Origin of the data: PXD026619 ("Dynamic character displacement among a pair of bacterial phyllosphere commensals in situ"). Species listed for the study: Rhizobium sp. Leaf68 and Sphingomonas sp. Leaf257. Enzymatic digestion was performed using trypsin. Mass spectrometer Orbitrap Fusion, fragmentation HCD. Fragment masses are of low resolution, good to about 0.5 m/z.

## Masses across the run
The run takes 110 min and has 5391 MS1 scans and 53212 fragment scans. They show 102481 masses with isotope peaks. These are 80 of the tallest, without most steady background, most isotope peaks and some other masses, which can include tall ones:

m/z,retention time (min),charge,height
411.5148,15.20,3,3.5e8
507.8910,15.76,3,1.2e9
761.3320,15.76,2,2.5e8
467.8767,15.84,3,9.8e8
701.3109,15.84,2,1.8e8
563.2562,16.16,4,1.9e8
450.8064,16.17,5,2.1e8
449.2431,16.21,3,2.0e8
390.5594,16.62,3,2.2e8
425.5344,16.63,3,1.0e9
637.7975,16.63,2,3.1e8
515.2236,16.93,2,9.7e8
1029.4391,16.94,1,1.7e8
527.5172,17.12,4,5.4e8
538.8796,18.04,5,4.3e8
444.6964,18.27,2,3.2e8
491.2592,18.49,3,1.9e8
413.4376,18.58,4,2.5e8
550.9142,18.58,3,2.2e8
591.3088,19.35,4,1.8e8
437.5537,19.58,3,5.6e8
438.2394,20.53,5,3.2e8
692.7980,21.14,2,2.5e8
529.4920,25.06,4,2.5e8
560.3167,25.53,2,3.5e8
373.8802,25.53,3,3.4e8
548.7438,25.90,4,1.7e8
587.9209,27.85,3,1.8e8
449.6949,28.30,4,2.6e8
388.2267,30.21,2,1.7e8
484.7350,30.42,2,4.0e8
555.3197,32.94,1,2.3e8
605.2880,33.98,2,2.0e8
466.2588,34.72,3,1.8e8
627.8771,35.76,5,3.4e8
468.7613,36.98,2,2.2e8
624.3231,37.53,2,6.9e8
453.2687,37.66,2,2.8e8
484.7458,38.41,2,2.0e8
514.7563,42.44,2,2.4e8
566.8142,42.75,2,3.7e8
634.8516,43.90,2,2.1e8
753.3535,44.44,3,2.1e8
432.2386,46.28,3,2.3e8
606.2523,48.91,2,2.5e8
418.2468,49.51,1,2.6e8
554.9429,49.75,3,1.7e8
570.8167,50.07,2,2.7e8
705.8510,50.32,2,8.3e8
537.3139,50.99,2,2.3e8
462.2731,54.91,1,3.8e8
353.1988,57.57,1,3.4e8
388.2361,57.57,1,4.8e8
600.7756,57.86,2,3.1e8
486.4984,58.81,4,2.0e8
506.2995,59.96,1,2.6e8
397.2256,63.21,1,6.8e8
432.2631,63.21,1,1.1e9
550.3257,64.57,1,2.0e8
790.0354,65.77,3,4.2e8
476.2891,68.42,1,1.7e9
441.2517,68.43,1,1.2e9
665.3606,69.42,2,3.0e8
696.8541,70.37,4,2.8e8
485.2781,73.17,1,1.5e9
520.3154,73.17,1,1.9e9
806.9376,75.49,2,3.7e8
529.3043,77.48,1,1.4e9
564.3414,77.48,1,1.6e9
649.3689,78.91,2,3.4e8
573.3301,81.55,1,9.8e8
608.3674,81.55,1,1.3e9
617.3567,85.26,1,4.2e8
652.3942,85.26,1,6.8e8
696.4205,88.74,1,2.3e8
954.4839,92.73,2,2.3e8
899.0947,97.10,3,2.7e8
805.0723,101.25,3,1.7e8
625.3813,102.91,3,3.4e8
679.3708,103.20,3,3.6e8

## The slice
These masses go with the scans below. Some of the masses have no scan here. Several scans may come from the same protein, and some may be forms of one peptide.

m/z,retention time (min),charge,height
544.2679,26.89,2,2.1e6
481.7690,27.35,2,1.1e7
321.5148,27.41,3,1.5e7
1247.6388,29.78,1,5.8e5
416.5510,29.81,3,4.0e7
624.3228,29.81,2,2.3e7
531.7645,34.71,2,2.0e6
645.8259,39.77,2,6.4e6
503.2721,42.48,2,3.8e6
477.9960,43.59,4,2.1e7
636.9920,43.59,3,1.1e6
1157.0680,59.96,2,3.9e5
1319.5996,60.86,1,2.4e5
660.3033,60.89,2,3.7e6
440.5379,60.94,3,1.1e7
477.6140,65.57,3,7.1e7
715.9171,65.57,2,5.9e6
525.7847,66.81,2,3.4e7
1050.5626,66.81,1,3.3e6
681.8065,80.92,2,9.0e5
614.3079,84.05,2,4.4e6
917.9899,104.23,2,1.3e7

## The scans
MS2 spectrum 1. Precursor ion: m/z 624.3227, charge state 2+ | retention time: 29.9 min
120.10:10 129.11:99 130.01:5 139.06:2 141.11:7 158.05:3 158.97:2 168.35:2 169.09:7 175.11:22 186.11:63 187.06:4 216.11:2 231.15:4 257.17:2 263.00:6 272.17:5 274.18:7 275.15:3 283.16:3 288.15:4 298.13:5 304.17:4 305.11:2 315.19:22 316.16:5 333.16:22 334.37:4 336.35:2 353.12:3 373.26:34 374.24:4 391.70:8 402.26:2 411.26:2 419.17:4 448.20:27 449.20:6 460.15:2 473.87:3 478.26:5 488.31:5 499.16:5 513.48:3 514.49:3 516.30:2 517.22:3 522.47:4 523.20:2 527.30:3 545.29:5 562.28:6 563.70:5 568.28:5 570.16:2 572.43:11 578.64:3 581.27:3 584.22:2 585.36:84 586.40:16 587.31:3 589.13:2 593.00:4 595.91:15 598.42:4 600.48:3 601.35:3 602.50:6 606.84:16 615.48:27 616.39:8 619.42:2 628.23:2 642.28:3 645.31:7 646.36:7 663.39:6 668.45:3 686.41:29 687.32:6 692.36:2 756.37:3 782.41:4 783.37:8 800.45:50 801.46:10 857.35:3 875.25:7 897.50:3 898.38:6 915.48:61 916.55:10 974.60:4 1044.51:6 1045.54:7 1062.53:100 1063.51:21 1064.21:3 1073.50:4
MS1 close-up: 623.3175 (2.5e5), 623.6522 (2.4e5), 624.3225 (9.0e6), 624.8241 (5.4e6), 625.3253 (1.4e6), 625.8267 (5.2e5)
Top candidate: GKFDNTPDVVR [confident]
Protein: Isocitrate dehydrogenase [NADP] (HKX05_13405, A0A147J017, Sphingomonas sanguinis)
Matched peaks: y9 (1062.53), y5 (585.36), b2 (186.11), y8 (915.48), y7 (800.45), y3 (373.26), y6 (686.41), parent-H2O++ (615.48), b4 (448.20), y1 (175.11), b3-H2O (315.19), b3 (333.16), y9 13C (1063.51), y5 13C (586.40), y10++ (595.91), y8 13C (916.55), y7 13C (801.46), imm. F (120.10), y7-NH3 (783.37), b6-H2O (645.31), b2-NH3 (169.09), y2 (274.18), b4 13C (449.20), y6 13C (687.32), y9-H2O (1044.51), b5 (562.28), b6 (663.39), b5-NH3 (545.29), y4 (488.31), y5-NH3 (568.28), y3 13C (374.24), y7-H2O (782.41), b10 (1073.50), b8-H2O (857.35), y6-H2O (668.45), y8-H2O (897.50), y2-NH3 (257.17)

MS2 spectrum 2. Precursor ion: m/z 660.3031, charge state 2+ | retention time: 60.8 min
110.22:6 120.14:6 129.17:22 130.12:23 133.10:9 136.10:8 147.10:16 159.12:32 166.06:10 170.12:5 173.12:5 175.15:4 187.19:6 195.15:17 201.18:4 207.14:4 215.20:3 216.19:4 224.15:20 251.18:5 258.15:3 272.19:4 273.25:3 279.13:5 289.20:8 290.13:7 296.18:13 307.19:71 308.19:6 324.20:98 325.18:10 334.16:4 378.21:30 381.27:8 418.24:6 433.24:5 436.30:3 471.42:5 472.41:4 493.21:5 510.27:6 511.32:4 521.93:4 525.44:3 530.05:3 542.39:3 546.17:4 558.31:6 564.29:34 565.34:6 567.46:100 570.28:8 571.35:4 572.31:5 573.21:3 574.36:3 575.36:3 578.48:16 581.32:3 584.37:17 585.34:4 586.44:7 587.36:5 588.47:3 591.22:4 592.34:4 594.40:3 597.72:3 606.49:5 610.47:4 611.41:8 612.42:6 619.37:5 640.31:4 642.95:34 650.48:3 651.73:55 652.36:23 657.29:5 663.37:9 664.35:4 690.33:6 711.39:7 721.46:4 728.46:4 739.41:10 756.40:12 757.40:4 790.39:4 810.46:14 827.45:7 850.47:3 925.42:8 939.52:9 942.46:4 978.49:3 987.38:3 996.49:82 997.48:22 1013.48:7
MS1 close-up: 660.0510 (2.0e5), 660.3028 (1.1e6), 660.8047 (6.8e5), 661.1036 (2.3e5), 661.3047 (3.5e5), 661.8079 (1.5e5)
Top candidate: WHGEFVWAC(+57.02)K [confident]
Protein: Isocitrate dehydrogenase [NADP] (HKX05_13405, A0A147J017, Sphingomonas sanguinis)
Matched peaks: y9++ (567.46), b2 (324.20), y8 (996.49), y2 (307.19), parent-H2O++ (651.73), y4 (564.29), y3 (378.21), y1-NH3 (130.12), y1-H2O (129.17), y8 13C (997.48), y1 (147.10), y6 (810.46), a2 (296.18), b6 (756.40), y7 (939.52), y5 (663.37), b3 (381.27), y2-H2O (289.20), b8 (1013.48), y4 13C (565.34), imm. F (120.14), b4 (510.27), b5 (657.29), y5 13C (664.35), b6 13C (757.40), b7 (942.46), y8-H2O (978.49)

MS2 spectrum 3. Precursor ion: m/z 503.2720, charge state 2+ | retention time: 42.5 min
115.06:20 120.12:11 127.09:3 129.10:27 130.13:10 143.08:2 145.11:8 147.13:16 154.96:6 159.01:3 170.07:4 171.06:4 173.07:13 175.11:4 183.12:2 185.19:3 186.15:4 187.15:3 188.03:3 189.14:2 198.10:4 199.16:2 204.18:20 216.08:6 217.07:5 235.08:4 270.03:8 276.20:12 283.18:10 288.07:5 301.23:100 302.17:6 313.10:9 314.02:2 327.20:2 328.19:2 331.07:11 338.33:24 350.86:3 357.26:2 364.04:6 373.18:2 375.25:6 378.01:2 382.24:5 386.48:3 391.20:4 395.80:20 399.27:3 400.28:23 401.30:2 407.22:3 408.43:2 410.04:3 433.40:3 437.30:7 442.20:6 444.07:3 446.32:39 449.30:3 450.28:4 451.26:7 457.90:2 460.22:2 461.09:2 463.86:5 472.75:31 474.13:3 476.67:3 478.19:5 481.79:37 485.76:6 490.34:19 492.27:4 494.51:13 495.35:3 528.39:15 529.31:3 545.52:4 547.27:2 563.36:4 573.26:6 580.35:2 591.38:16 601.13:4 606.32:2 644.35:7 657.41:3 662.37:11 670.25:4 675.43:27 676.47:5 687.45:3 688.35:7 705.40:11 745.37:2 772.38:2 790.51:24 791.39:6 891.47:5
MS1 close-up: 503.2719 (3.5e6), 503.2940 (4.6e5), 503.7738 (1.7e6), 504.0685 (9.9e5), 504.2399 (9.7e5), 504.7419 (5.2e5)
Top candidate: (+43.01)-ATDFKVPGK [leaning]
Protein: Isocitrate dehydrogenase [NADP] (HKX05_13405, A0A147J017, Sphingomonas sanguinis), if the peptide is right
Matched peaks: y3 (301.23), y8++ (446.32), y1-H2O (129.10), y6 (675.43), y6++ (338.33), y7 (790.51), y4 (400.28), b1 (115.06), y7++ (395.80), y2 (204.18), y1 (147.13), y5 (528.39), parent-H2O++ (494.51), b6 (705.40), b3 (331.07), imm. F (120.12), y3-H2O (283.18), b3-H2O (313.10), b6-NH3 (688.35), b2 (216.08), y7 13C (791.39), b4 (478.19), y6 13C (676.47), y8 (891.47), y2-H2O (186.15), b2-H2O (198.10), b6-H2O (687.45), y5 13C (529.31), y4 13C (401.30), b5 (606.32), b4-H2O (460.22)

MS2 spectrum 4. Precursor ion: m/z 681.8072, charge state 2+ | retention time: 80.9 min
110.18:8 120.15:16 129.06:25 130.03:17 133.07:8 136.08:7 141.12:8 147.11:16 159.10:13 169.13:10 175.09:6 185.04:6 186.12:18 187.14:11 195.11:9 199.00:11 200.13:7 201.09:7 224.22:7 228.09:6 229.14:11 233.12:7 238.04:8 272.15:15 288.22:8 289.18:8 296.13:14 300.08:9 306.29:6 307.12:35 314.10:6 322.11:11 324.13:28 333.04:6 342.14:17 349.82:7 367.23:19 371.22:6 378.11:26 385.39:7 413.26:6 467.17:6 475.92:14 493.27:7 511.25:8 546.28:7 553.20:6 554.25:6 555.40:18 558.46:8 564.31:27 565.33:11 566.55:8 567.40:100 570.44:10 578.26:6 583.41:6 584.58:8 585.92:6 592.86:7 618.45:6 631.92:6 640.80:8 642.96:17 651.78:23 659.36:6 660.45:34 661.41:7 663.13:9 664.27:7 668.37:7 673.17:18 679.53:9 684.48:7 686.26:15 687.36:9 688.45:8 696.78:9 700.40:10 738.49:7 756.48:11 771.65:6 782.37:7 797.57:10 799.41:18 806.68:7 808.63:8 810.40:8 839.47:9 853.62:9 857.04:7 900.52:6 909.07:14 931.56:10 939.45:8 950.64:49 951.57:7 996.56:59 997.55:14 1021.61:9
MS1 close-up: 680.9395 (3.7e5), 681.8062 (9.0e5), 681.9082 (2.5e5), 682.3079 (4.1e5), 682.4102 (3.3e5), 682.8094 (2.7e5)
Against scan 2, the neutral mass is about 43.01 Da heavier. The peaks in common include that scan's y1, y2, y3, y4, y6, y7, y8 and y9++. Shifted by that mass: that scan's b2 to 367.23, b4 to 553.20, b5 to 700.40, b6 to 799.41.
Top candidate: (+43.01)-WHGEFVWAC(+57.02)K [fairly confident]
Protein: Isocitrate dehydrogenase [NADP] (HKX05_13405, A0A147J017, Sphingomonas sanguinis)
Matched peaks: y9++ (567.40), y8 (996.56), y2 (307.12), y4 (564.31), y3 (378.11), y1-H2O (129.06), b2 (367.23), parent-H2O++ (673.17), b6 (799.41), y1 (147.11), imm. F (120.15), y8 13C (997.55), imm. W (159.10), y4 13C (565.33), b5 (700.40), imm. H (110.18), y6 (810.40), y7 (939.45), y4-H2O (546.28), b4 (553.20)

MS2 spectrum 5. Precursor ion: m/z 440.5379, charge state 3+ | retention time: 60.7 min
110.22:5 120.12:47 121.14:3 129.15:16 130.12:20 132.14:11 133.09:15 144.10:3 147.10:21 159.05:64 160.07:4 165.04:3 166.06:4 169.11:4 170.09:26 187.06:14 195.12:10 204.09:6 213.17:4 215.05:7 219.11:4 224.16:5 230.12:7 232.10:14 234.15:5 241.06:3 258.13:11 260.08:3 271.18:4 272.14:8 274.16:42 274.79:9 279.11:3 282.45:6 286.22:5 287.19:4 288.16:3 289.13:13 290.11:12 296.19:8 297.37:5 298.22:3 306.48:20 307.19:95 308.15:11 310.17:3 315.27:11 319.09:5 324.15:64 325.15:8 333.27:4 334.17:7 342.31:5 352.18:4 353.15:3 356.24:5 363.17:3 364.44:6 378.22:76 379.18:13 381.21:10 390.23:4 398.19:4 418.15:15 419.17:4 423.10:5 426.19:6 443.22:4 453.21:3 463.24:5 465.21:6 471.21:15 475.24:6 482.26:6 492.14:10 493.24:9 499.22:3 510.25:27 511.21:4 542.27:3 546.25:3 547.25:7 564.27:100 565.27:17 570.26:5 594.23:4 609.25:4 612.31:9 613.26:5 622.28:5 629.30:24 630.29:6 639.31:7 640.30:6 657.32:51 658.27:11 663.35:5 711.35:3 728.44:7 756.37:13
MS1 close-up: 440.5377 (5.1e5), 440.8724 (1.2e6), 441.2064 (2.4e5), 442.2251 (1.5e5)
The same neutral mass as scan 2, in a different charge state and at about the same time. Shared peaks include scan 2's b4, b5, b6, y1, y2, y3, y4 and y5.
Top candidate: WHGEFVWAC(+57.02)K [confident]
Protein: Isocitrate dehydrogenase [NADP] (HKX05_13405, A0A147J017, Sphingomonas sanguinis)
Matched peaks: y4 (564.27), y2 (307.19), y3 (378.22), imm. W (159.05), b2 (324.15), b5 (657.32), imm. F (120.12), b4 (510.25), y1 (147.10), y1-NH3 (130.12), y4 13C (565.27), y1-H2O (129.15), y2-H2O (289.13), y3 13C (379.18), b6 (756.37), b5 13C (658.27), b3 (381.21), b4-H2O (492.14), a2 (296.19), y5 (663.35), b4 13C (511.21), b3-H2O (363.17)

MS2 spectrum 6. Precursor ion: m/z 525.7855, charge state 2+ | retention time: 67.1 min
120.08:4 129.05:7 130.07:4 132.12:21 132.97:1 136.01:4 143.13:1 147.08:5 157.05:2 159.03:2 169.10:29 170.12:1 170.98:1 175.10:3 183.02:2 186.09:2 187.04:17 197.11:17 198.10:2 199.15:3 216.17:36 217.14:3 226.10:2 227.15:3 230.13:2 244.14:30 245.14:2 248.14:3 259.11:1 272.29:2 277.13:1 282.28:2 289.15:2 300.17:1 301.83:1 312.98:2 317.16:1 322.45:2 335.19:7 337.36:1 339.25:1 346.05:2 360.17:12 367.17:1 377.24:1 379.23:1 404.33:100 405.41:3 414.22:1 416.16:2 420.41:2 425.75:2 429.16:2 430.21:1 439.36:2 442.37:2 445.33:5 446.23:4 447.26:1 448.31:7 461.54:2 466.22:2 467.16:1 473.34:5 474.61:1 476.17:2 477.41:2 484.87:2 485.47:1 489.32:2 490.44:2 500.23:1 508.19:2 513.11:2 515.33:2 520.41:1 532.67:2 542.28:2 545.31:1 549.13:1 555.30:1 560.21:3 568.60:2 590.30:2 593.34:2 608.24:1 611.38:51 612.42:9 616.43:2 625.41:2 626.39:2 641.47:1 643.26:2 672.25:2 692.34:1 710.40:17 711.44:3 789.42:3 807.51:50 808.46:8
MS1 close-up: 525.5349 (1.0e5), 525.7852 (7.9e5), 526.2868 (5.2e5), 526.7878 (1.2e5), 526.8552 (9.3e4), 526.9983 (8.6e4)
Top candidate: GWPVYLSTK [confident]
Protein: Isocitrate dehydrogenase [NADP] (HKX05_13405, A0A147J017, Sphingomonas sanguinis)
Matched peaks: y7++ (404.33), y5 (611.38), y7 (807.51), a2 (216.17), b2 (244.14), y6 (710.40), y5 13C (612.42), y7 13C (808.46), y4 (448.31), y3 (335.19), y1-H2O (129.05), y1 (147.08), imm. Y (136.01), y2 (248.14), y6 13C (711.44), y7-H2O (789.42), y5-H2O (593.34), b2-H2O (226.10), imm. W (159.03)

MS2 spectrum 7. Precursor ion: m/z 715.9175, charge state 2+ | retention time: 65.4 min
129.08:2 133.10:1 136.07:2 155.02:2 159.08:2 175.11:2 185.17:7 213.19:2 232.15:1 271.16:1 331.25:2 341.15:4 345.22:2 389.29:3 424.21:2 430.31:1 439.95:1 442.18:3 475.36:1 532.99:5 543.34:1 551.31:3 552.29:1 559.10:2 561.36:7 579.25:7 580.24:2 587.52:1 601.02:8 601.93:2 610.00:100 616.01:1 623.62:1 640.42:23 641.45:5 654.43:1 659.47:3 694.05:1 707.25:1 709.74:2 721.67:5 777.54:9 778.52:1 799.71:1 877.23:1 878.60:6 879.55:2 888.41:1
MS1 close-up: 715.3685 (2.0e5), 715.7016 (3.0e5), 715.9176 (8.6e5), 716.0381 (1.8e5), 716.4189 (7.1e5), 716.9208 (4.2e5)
Top candidate: LVPGWTHPIVVGR [confident]
Protein: Isocitrate dehydrogenase [NADP] (HKX05_13405, A0A147J017, Sphingomonas sanguinis)
Matched peaks: y11++ (610.00), y6 (640.42), y7 (777.54), a2 (185.17), y10++ (561.36), y8 (878.60), y6 13C (641.45), y9++ (532.99), y12++ (659.47), y7++ (389.29), b2 (213.19), imm. W (159.08), y8 13C (879.55), y7 13C (778.52)

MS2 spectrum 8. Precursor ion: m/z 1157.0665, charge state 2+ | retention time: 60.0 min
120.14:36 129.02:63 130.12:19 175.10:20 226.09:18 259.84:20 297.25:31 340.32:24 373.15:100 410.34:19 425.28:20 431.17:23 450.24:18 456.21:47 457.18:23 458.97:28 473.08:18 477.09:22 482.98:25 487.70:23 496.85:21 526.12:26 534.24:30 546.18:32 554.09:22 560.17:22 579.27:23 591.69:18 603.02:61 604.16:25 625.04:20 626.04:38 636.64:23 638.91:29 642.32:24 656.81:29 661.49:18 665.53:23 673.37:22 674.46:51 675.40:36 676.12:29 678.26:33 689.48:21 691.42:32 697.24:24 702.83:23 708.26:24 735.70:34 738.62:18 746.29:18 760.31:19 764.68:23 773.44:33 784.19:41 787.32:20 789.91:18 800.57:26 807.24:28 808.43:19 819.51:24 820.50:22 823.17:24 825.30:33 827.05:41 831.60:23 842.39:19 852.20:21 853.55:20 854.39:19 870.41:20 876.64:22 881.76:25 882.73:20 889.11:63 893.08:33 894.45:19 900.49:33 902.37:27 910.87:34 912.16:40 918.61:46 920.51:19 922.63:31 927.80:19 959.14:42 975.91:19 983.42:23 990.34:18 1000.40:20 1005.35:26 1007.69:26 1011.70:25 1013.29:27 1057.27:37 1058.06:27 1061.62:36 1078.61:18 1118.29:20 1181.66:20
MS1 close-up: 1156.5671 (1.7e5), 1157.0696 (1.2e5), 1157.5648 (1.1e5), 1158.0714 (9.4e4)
Top candidate: FAETLEKVC(+57.02)VQTVENGQMTK picked at isotope +1 [leaning]
Protein: Isocitrate dehydrogenase [NADP] (HKX05_13405, A0A147J017, Sphingomonas sanguinis), if the peptide is right
Matched peaks: y1-H2O (129.02), b8 (918.61), b9-NH3 (1061.62), y6 (678.26), b8-H2O (900.49), b6 (691.42), y7 (807.24), y9 (1007.69), b7 (819.51), b4-H2O (431.17), b6-H2O (673.37), y7 13C (808.43), b9 (1078.61)

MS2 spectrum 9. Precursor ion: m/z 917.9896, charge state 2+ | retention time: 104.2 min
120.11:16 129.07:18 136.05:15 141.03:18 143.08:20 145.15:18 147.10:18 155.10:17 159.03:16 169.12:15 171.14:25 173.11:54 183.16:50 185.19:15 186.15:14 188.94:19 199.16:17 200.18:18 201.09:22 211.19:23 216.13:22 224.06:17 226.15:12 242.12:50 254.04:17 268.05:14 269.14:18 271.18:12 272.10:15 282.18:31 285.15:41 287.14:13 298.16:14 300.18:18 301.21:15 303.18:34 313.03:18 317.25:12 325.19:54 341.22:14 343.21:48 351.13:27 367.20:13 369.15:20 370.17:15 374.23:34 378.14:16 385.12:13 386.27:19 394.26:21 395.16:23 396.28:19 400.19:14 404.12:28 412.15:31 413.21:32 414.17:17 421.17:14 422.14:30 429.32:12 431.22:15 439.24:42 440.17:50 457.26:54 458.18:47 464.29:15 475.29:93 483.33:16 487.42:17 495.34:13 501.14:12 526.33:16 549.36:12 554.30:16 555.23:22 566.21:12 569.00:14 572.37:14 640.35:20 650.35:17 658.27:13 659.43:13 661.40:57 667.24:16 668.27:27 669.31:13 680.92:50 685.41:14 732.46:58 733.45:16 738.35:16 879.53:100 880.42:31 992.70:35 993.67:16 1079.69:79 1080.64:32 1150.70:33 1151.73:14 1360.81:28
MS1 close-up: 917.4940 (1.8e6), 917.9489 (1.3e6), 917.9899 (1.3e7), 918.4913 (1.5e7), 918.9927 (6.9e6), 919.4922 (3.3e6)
Top candidate: ATSTNPIASIFAWTGGLK [confident]
Protein: Isocitrate dehydrogenase [NADP] (HKX05_13405, A0A147J017, Sphingomonas sanguinis)
Matched peaks: y8 (879.53), y5 or b5 (475.29), y10 (1079.69), y7 (732.46), y6 (661.40), b5-H2O (457.26), b2 (173.11), y13++ (680.92), b3-H2O (242.12), b4-H2O (343.21), y9 (992.70), y4 (374.23), y11 (1150.70), y10 13C (1080.64), y8 13C (880.42), y13 (1360.81), b6-NH3 (555.23), a2 (145.15), y1 (147.10), b2-H2O (155.10), y9 13C (993.67), b6-H2O (554.30), y7 13C (733.45), imm. W (159.03), imm. F (120.11), y11 13C (1151.73), b6 (572.37), b7 (685.41), y3 (317.25)

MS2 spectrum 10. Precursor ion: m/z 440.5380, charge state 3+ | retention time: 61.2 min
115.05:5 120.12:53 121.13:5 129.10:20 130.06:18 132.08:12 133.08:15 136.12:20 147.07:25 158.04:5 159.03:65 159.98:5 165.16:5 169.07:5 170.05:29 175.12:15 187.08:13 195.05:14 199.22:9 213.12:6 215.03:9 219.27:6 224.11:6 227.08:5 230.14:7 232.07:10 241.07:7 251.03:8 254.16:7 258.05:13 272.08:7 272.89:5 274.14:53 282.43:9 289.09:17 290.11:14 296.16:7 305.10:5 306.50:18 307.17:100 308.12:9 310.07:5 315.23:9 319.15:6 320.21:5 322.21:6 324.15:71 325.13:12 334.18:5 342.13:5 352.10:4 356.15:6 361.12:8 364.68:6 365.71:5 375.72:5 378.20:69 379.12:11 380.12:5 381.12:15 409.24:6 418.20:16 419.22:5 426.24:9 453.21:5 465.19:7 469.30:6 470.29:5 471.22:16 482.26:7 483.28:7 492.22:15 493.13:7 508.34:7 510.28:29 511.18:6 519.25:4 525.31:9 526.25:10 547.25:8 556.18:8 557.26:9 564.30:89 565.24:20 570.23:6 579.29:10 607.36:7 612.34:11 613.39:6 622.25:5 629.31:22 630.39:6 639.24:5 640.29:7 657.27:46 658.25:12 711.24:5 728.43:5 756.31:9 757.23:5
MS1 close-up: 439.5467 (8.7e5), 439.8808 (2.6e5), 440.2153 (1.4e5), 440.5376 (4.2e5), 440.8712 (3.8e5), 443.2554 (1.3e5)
Same precursor as scan 5 and at about the same time. The peaks in common include that scan's b3, b4, b5, b6, y1, y2, y3 and y4.
Top candidate: WHGEFVWAC(+57.02)K [confident]
Protein: Isocitrate dehydrogenase [NADP] (HKX05_13405, A0A147J017, Sphingomonas sanguinis)
Matched peaks: y2 (307.17), y4 (564.30), b2 (324.15), y3 (378.20), imm. W (159.03), imm. F (120.12), b5 (657.27), b4 (510.28), y1 (147.07), y4 13C (565.24), y1-H2O (129.10), b3 (381.12), b4-H2O (492.22), b5 13C (658.25), y3 13C (379.12), b6 (756.31), y4-NH3 (547.25), a2 (296.16), b4 13C (511.18), b6 13C (757.23)

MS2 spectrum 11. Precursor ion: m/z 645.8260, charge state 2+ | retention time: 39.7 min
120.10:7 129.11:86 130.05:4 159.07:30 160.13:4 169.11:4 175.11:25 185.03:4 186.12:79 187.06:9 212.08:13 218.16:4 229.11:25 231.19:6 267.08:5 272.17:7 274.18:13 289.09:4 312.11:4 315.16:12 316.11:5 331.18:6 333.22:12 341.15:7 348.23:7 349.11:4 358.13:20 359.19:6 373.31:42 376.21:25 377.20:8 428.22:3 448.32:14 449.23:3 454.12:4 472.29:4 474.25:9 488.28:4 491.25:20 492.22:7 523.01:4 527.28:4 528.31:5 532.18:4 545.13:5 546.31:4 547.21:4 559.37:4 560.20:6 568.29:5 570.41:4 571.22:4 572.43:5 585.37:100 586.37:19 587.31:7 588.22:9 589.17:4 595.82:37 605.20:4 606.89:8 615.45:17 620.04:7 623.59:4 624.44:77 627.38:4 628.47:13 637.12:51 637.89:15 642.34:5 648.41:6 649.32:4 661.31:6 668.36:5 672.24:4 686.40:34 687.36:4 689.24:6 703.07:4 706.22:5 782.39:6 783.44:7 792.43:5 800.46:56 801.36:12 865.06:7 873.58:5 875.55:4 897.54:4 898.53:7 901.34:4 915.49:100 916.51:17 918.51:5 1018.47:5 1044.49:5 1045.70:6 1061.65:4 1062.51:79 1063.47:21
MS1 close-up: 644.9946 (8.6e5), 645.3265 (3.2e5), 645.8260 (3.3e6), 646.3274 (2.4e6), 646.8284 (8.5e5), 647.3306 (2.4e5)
Compared with scan 1, this peptide measures about 43.01 Da heavier. Shared peaks include that scan's y3, y4, y5, y6, y7, y8, y9 and y10++. Moved by the same mass: that scan's b2 to 229.11, b3 to 376.21, b4 to 491.25, b5 to 605.20.
Top candidate: (+43.01)-GKFDNTPDVVR [fairly confident]
Protein: Isocitrate dehydrogenase [NADP] (HKX05_13405, A0A147J017, Sphingomonas sanguinis)
Matched peaks: y8 (915.49), y5 (585.37), y9 (1062.51), y7 (800.46), parent-H2O++ (637.12), y3 (373.31), y10++ (595.82), y6 (686.40), b3 (376.21), b2 (229.11), y1 (175.11), y9 13C (1063.47), b4 (491.25), b3-H2O (358.13), y5 13C (586.37), y8 13C (916.51), y2 (274.18), b2-NH3 (212.08), y7 13C (801.36), b5-NH3 (588.22), b4-NH3 (474.25), b3 13C (377.20), y7-NH3 (783.44), imm. F (120.10), a3 (348.23), b4 13C (492.22), y7-H2O (782.39), b6-NH3 (689.24), y5-NH3 (568.29), b8 (918.51), y9-H2O (1044.49), y6-H2O (668.36), y4 (488.28), b5 (605.20), y6 13C (687.36), b8-NH3 (901.34), b5-NH3 13C (589.17), y8-H2O (897.54)

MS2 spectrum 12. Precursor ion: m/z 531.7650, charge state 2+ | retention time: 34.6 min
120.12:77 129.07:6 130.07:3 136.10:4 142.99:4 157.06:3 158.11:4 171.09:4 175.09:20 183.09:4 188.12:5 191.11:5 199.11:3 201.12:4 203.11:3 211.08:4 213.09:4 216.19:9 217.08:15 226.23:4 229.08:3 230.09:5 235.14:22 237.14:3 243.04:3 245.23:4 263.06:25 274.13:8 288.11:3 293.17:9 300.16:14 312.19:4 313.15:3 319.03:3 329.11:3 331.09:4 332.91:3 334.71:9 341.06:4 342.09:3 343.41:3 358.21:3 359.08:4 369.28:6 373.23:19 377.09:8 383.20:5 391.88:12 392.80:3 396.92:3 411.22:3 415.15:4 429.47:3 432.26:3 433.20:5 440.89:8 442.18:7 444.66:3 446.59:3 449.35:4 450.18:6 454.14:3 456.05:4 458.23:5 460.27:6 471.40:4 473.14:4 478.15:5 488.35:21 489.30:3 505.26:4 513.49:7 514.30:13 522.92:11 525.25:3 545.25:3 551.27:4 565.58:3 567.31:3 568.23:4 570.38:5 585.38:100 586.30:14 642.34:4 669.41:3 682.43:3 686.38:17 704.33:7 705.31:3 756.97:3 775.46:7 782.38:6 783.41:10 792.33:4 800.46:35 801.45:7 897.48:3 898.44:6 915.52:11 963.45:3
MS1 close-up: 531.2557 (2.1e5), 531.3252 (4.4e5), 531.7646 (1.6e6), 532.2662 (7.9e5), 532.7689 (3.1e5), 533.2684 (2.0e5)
Compared with scan 1, the neutral mass is about 185.12 Da lighter. Shared peaks include that scan's y1, y2, y3, y4, y5, y6, y7 and y8. Moved by the same mass: that scan's b4 to 263.06 (b2 here), b5 to 377.09 (b3 here), b6 to 478.15 (b4 here).
Top candidate: FDNTPDVVR [confident]
Protein: Isocitrate dehydrogenase [NADP] (HKX05_13405, A0A147J017, Sphingomonas sanguinis)
Matched peaks: y5 (585.38), y7 (800.46), b2 (263.06), a2 (235.14), y4 (488.35), y1 (175.09), y3 (373.23), y6 (686.38), y5 13C (586.30), y7-H2O++ (391.88), y8 (915.52), parent-H2O++ (522.92), y7-NH3 (783.41), y6-H2O++ (334.71), y5++ (293.17), y2 (274.13), b3 (377.09), y7 13C (801.45), y8-NH3 (898.44), y7-H2O (782.38), b4 (478.15), b3-H2O (359.08), y1-NH3 (158.11), y5-H2O (567.31), y4 13C (489.30), y1-H2O (157.06)

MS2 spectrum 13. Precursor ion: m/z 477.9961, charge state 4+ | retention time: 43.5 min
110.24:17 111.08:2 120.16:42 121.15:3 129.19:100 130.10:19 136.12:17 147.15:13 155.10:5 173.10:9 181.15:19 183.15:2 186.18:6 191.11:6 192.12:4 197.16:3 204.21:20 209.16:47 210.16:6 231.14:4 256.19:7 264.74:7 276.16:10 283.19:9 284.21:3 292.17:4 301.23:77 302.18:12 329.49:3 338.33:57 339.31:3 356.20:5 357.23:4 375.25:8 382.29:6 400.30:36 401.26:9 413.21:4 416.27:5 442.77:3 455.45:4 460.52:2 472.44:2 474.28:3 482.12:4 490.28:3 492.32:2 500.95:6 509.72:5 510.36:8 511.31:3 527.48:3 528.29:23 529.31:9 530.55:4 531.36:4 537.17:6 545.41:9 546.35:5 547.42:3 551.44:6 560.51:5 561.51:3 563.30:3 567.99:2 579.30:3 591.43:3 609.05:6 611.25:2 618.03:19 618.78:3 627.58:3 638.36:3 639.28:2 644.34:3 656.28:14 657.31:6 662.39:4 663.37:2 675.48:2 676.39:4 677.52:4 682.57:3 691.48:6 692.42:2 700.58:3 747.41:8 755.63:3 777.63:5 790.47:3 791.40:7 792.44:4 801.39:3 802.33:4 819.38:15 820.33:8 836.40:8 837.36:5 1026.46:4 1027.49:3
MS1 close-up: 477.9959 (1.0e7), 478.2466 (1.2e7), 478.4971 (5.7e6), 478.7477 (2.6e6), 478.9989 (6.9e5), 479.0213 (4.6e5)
Top candidate: HAFGDQYKATDFKVPGK [confident]
Protein: Isocitrate dehydrogenase [NADP] (HKX05_13405, A0A147J017, Sphingomonas sanguinis)
Matched peaks: y1-H2O (129.19), y3 (301.23), y6++ (338.33), b2 (209.16), imm. F (120.16), y4 (400.30), b5 (528.29), y2 (204.21), b11++ (618.03), a2 (181.15), imm. Y (136.12), b7 (819.38), b6 (656.28), y1 (147.15), y3-H2O (283.19), b5 13C (529.31), y4 13C (401.26), b7 13C (820.33), b2-H2O (191.11), y4-H2O (382.29), y2-H2O (186.18), b6 13C (657.31), b3 (356.20), b4 (413.21), b7-NH3 (802.33), y7 (790.47), b6-H2O (638.36), b7-H2O (801.39), y6 (675.48)

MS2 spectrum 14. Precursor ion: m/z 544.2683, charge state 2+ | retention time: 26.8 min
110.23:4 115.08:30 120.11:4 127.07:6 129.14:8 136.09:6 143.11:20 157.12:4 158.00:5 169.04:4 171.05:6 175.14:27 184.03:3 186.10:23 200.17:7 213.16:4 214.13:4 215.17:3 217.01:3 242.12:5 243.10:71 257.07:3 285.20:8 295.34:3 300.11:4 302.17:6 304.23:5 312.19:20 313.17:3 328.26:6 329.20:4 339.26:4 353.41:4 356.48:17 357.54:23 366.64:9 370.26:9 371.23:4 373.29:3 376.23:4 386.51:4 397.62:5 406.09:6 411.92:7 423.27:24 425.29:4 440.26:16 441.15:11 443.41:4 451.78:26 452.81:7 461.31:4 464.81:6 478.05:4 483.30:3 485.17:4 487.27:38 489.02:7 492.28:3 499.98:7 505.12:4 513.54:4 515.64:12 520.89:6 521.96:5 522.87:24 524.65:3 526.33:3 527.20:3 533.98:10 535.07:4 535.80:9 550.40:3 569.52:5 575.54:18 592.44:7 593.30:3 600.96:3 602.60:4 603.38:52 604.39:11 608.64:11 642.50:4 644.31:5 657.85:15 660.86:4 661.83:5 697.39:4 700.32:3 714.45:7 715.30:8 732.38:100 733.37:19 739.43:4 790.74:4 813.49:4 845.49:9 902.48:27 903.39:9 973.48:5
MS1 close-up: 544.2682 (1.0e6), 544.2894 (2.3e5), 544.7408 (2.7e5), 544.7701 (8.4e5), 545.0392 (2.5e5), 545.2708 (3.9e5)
Top candidate: (+43.01)-AAGIEYQHR [fairly confident]
Protein: Isocitrate dehydrogenase [NADP] (HKX05_13405, A0A147J017, Sphingomonas sanguinis)
Matched peaks: y5 (732.38), b3 (243.10), y4 (603.38), y8++ (487.27), b1 (115.08), y7 (902.48), y1 (175.14), y7++ (451.78), y3-NH3 or y6++ (423.27), b2 (186.10), y2 (312.19), y5 13C (733.37), y3 (440.26), y4 13C (604.39), y6 (845.49), y7 13C (903.39), y5++ (366.64), y5-NH3 (715.30), y5-H2O (714.45), imm. Y (136.09), a4 (328.26), y8 (973.48), b5 (485.17), y1-H2O (157.12)

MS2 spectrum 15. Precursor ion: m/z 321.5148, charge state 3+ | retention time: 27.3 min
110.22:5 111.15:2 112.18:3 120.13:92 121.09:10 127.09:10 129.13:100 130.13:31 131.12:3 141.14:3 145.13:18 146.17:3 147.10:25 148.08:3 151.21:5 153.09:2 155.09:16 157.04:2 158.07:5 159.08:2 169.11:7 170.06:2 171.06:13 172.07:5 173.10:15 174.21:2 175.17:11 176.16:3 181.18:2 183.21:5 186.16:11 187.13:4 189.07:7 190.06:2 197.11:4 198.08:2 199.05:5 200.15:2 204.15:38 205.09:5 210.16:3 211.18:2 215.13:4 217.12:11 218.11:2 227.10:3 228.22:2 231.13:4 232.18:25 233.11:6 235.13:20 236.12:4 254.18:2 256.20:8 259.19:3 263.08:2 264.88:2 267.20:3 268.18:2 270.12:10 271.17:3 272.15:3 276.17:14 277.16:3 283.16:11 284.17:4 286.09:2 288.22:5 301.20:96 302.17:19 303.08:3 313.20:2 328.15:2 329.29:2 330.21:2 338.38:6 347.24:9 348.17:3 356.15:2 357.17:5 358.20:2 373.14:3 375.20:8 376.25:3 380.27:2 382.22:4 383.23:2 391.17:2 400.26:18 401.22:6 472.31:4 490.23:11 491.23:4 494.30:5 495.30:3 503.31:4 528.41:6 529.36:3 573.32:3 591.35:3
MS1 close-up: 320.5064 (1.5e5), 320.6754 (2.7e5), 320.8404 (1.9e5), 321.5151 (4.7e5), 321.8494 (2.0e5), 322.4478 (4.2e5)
Compared with scan 13, the neutral mass is about 946.43 Da lighter. The peaks in common include that scan's y1, y2, y3 and y4.
Top candidate: ATDFKVPGK [confident]
Protein: Isocitrate dehydrogenase [NADP] (HKX05_13405, A0A147J017, Sphingomonas sanguinis)
Matched peaks: y1-H2O (129.13), y3 (301.20), imm. F (120.13), y2 (204.15), y1 (147.10), a2 (145.13), y4 (400.26), b2-H2O (155.09), b2 (173.10), y3-H2O (283.16), y2-H2O (186.16), b3-H2O (270.12), y4 13C (401.22), y5 (528.41), b3 (288.22)

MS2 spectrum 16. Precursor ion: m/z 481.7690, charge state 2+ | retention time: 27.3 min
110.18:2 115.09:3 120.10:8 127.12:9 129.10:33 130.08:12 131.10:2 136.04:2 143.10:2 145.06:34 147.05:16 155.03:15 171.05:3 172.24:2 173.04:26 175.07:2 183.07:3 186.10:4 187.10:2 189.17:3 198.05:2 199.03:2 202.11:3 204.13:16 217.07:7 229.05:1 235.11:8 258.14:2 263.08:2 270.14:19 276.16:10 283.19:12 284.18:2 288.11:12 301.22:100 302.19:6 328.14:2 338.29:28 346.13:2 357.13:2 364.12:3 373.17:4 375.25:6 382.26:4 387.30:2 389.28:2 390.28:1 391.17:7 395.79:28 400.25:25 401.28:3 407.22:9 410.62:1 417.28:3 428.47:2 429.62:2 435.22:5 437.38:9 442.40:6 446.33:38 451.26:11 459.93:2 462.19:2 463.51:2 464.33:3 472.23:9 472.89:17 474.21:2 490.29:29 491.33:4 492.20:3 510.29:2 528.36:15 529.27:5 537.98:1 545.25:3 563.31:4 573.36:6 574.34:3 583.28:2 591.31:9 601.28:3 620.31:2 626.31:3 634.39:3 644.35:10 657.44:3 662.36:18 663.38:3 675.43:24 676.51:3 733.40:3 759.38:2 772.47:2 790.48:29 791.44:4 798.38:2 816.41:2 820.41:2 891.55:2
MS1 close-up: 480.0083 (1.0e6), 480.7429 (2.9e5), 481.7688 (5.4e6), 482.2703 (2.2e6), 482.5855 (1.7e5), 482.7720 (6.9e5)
The same neutral mass as scan 15, at another charge and at about the same time. The peaks in common include that scan's b2, b3, y1, y2, y3, y4 and y5.
Top candidate: ATDFKVPGK [confident]
Protein: Isocitrate dehydrogenase [NADP] (HKX05_13405, A0A147J017, Sphingomonas sanguinis)
Matched peaks: y3 (301.22), y8++ (446.33), a2 (145.06), y1-H2O (129.10), y7 (790.48), y7++ (395.79), y6++ (338.29), b2 (173.04), y4 (400.25), y6 (675.43), b3-H2O (270.14), b6 (662.36), parent-H2O++ (472.89), y1 (147.05), y2 (204.13), y5 (528.36), b2-H2O (155.03), y3-H2O (283.19), b3 (288.11), b6-H2O (644.35), a4 (407.22), y8-H2O++ (437.38), imm. F (120.10), b4 (435.22), y5 13C (529.27), y2-H2O (186.10), y4-H2O (382.26), b5 (563.31), y7 13C (791.44), a6 (634.39), y4 13C (401.28), y6-H2O (657.44), y6 13C (676.51), b6 13C (663.38), b5-H2O (545.25), b4-H2O (417.28), b8 (816.41), y7-H2O (772.47), y8 (891.55), b7 (759.38)

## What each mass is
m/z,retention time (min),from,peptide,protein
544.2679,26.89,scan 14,(+43.01)-AAGIEYQHR,Isocitrate dehydrogenase [NADP] (A0A147J017)
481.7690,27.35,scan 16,ATDFKVPGK,Isocitrate dehydrogenase [NADP] (A0A147J017)
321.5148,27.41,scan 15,ATDFKVPGK,Isocitrate dehydrogenase [NADP] (A0A147J017)
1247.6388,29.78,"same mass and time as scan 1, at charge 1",GKFDNTPDVVR,Isocitrate dehydrogenase [NADP] (A0A147J017)
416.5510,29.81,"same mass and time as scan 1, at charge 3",GKFDNTPDVVR,Isocitrate dehydrogenase [NADP] (A0A147J017)
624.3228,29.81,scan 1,GKFDNTPDVVR,Isocitrate dehydrogenase [NADP] (A0A147J017)
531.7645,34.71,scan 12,FDNTPDVVR,Isocitrate dehydrogenase [NADP] (A0A147J017)
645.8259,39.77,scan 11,(+43.01)-GKFDNTPDVVR,Isocitrate dehydrogenase [NADP] (A0A147J017)
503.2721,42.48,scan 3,(+43.01)-ATDFKVPGK (uncertain),"Isocitrate dehydrogenase [NADP] (A0A147J017), if the peptide is right"
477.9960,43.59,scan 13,HAFGDQYKATDFKVPGK,Isocitrate dehydrogenase [NADP] (A0A147J017)
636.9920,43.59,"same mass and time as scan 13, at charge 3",HAFGDQYKATDFKVPGK,Isocitrate dehydrogenase [NADP] (A0A147J017)
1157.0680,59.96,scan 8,FAETLEKVC(+57.02)VQTVENGQMTK picked at isotope +1 (uncertain),"Isocitrate dehydrogenase [NADP] (A0A147J017), if the peptide is right"
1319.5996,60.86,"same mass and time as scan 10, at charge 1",WHGEFVWAC(+57.02)K,Isocitrate dehydrogenase [NADP] (A0A147J017)
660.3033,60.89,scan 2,WHGEFVWAC(+57.02)K,Isocitrate dehydrogenase [NADP] (A0A147J017)
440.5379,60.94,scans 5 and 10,WHGEFVWAC(+57.02)K,Isocitrate dehydrogenase [NADP] (A0A147J017)
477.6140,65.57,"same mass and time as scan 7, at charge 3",LVPGWTHPIVVGR,Isocitrate dehydrogenase [NADP] (A0A147J017)
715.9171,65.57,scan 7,LVPGWTHPIVVGR,Isocitrate dehydrogenase [NADP] (A0A147J017)
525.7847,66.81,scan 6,GWPVYLSTK,Isocitrate dehydrogenase [NADP] (A0A147J017)
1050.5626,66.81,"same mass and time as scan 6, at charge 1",GWPVYLSTK,Isocitrate dehydrogenase [NADP] (A0A147J017)
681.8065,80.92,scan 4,(+43.01)-WHGEFVWAC(+57.02)K,Isocitrate dehydrogenase [NADP] (A0A147J017)
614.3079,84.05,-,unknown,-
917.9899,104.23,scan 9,ATSTNPIASIFAWTGGLK,Isocitrate dehydrogenase [NADP] (A0A147J017)

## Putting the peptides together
- Scans 1, 2, 4, 5, 6, 7, 9, 10, 11, 12, 13, 14, 15 and 16: 9 peptides of Isocitrate dehydrogenase [NADP] (HKX05_13405, A0A147J017, Sphingomonas sanguinis). These scans cover residues 120-149, 202-210, 239-247, 259-268, 322-339 and 342-352 of its 406 residues. Scans 3 and 8 may belong here too.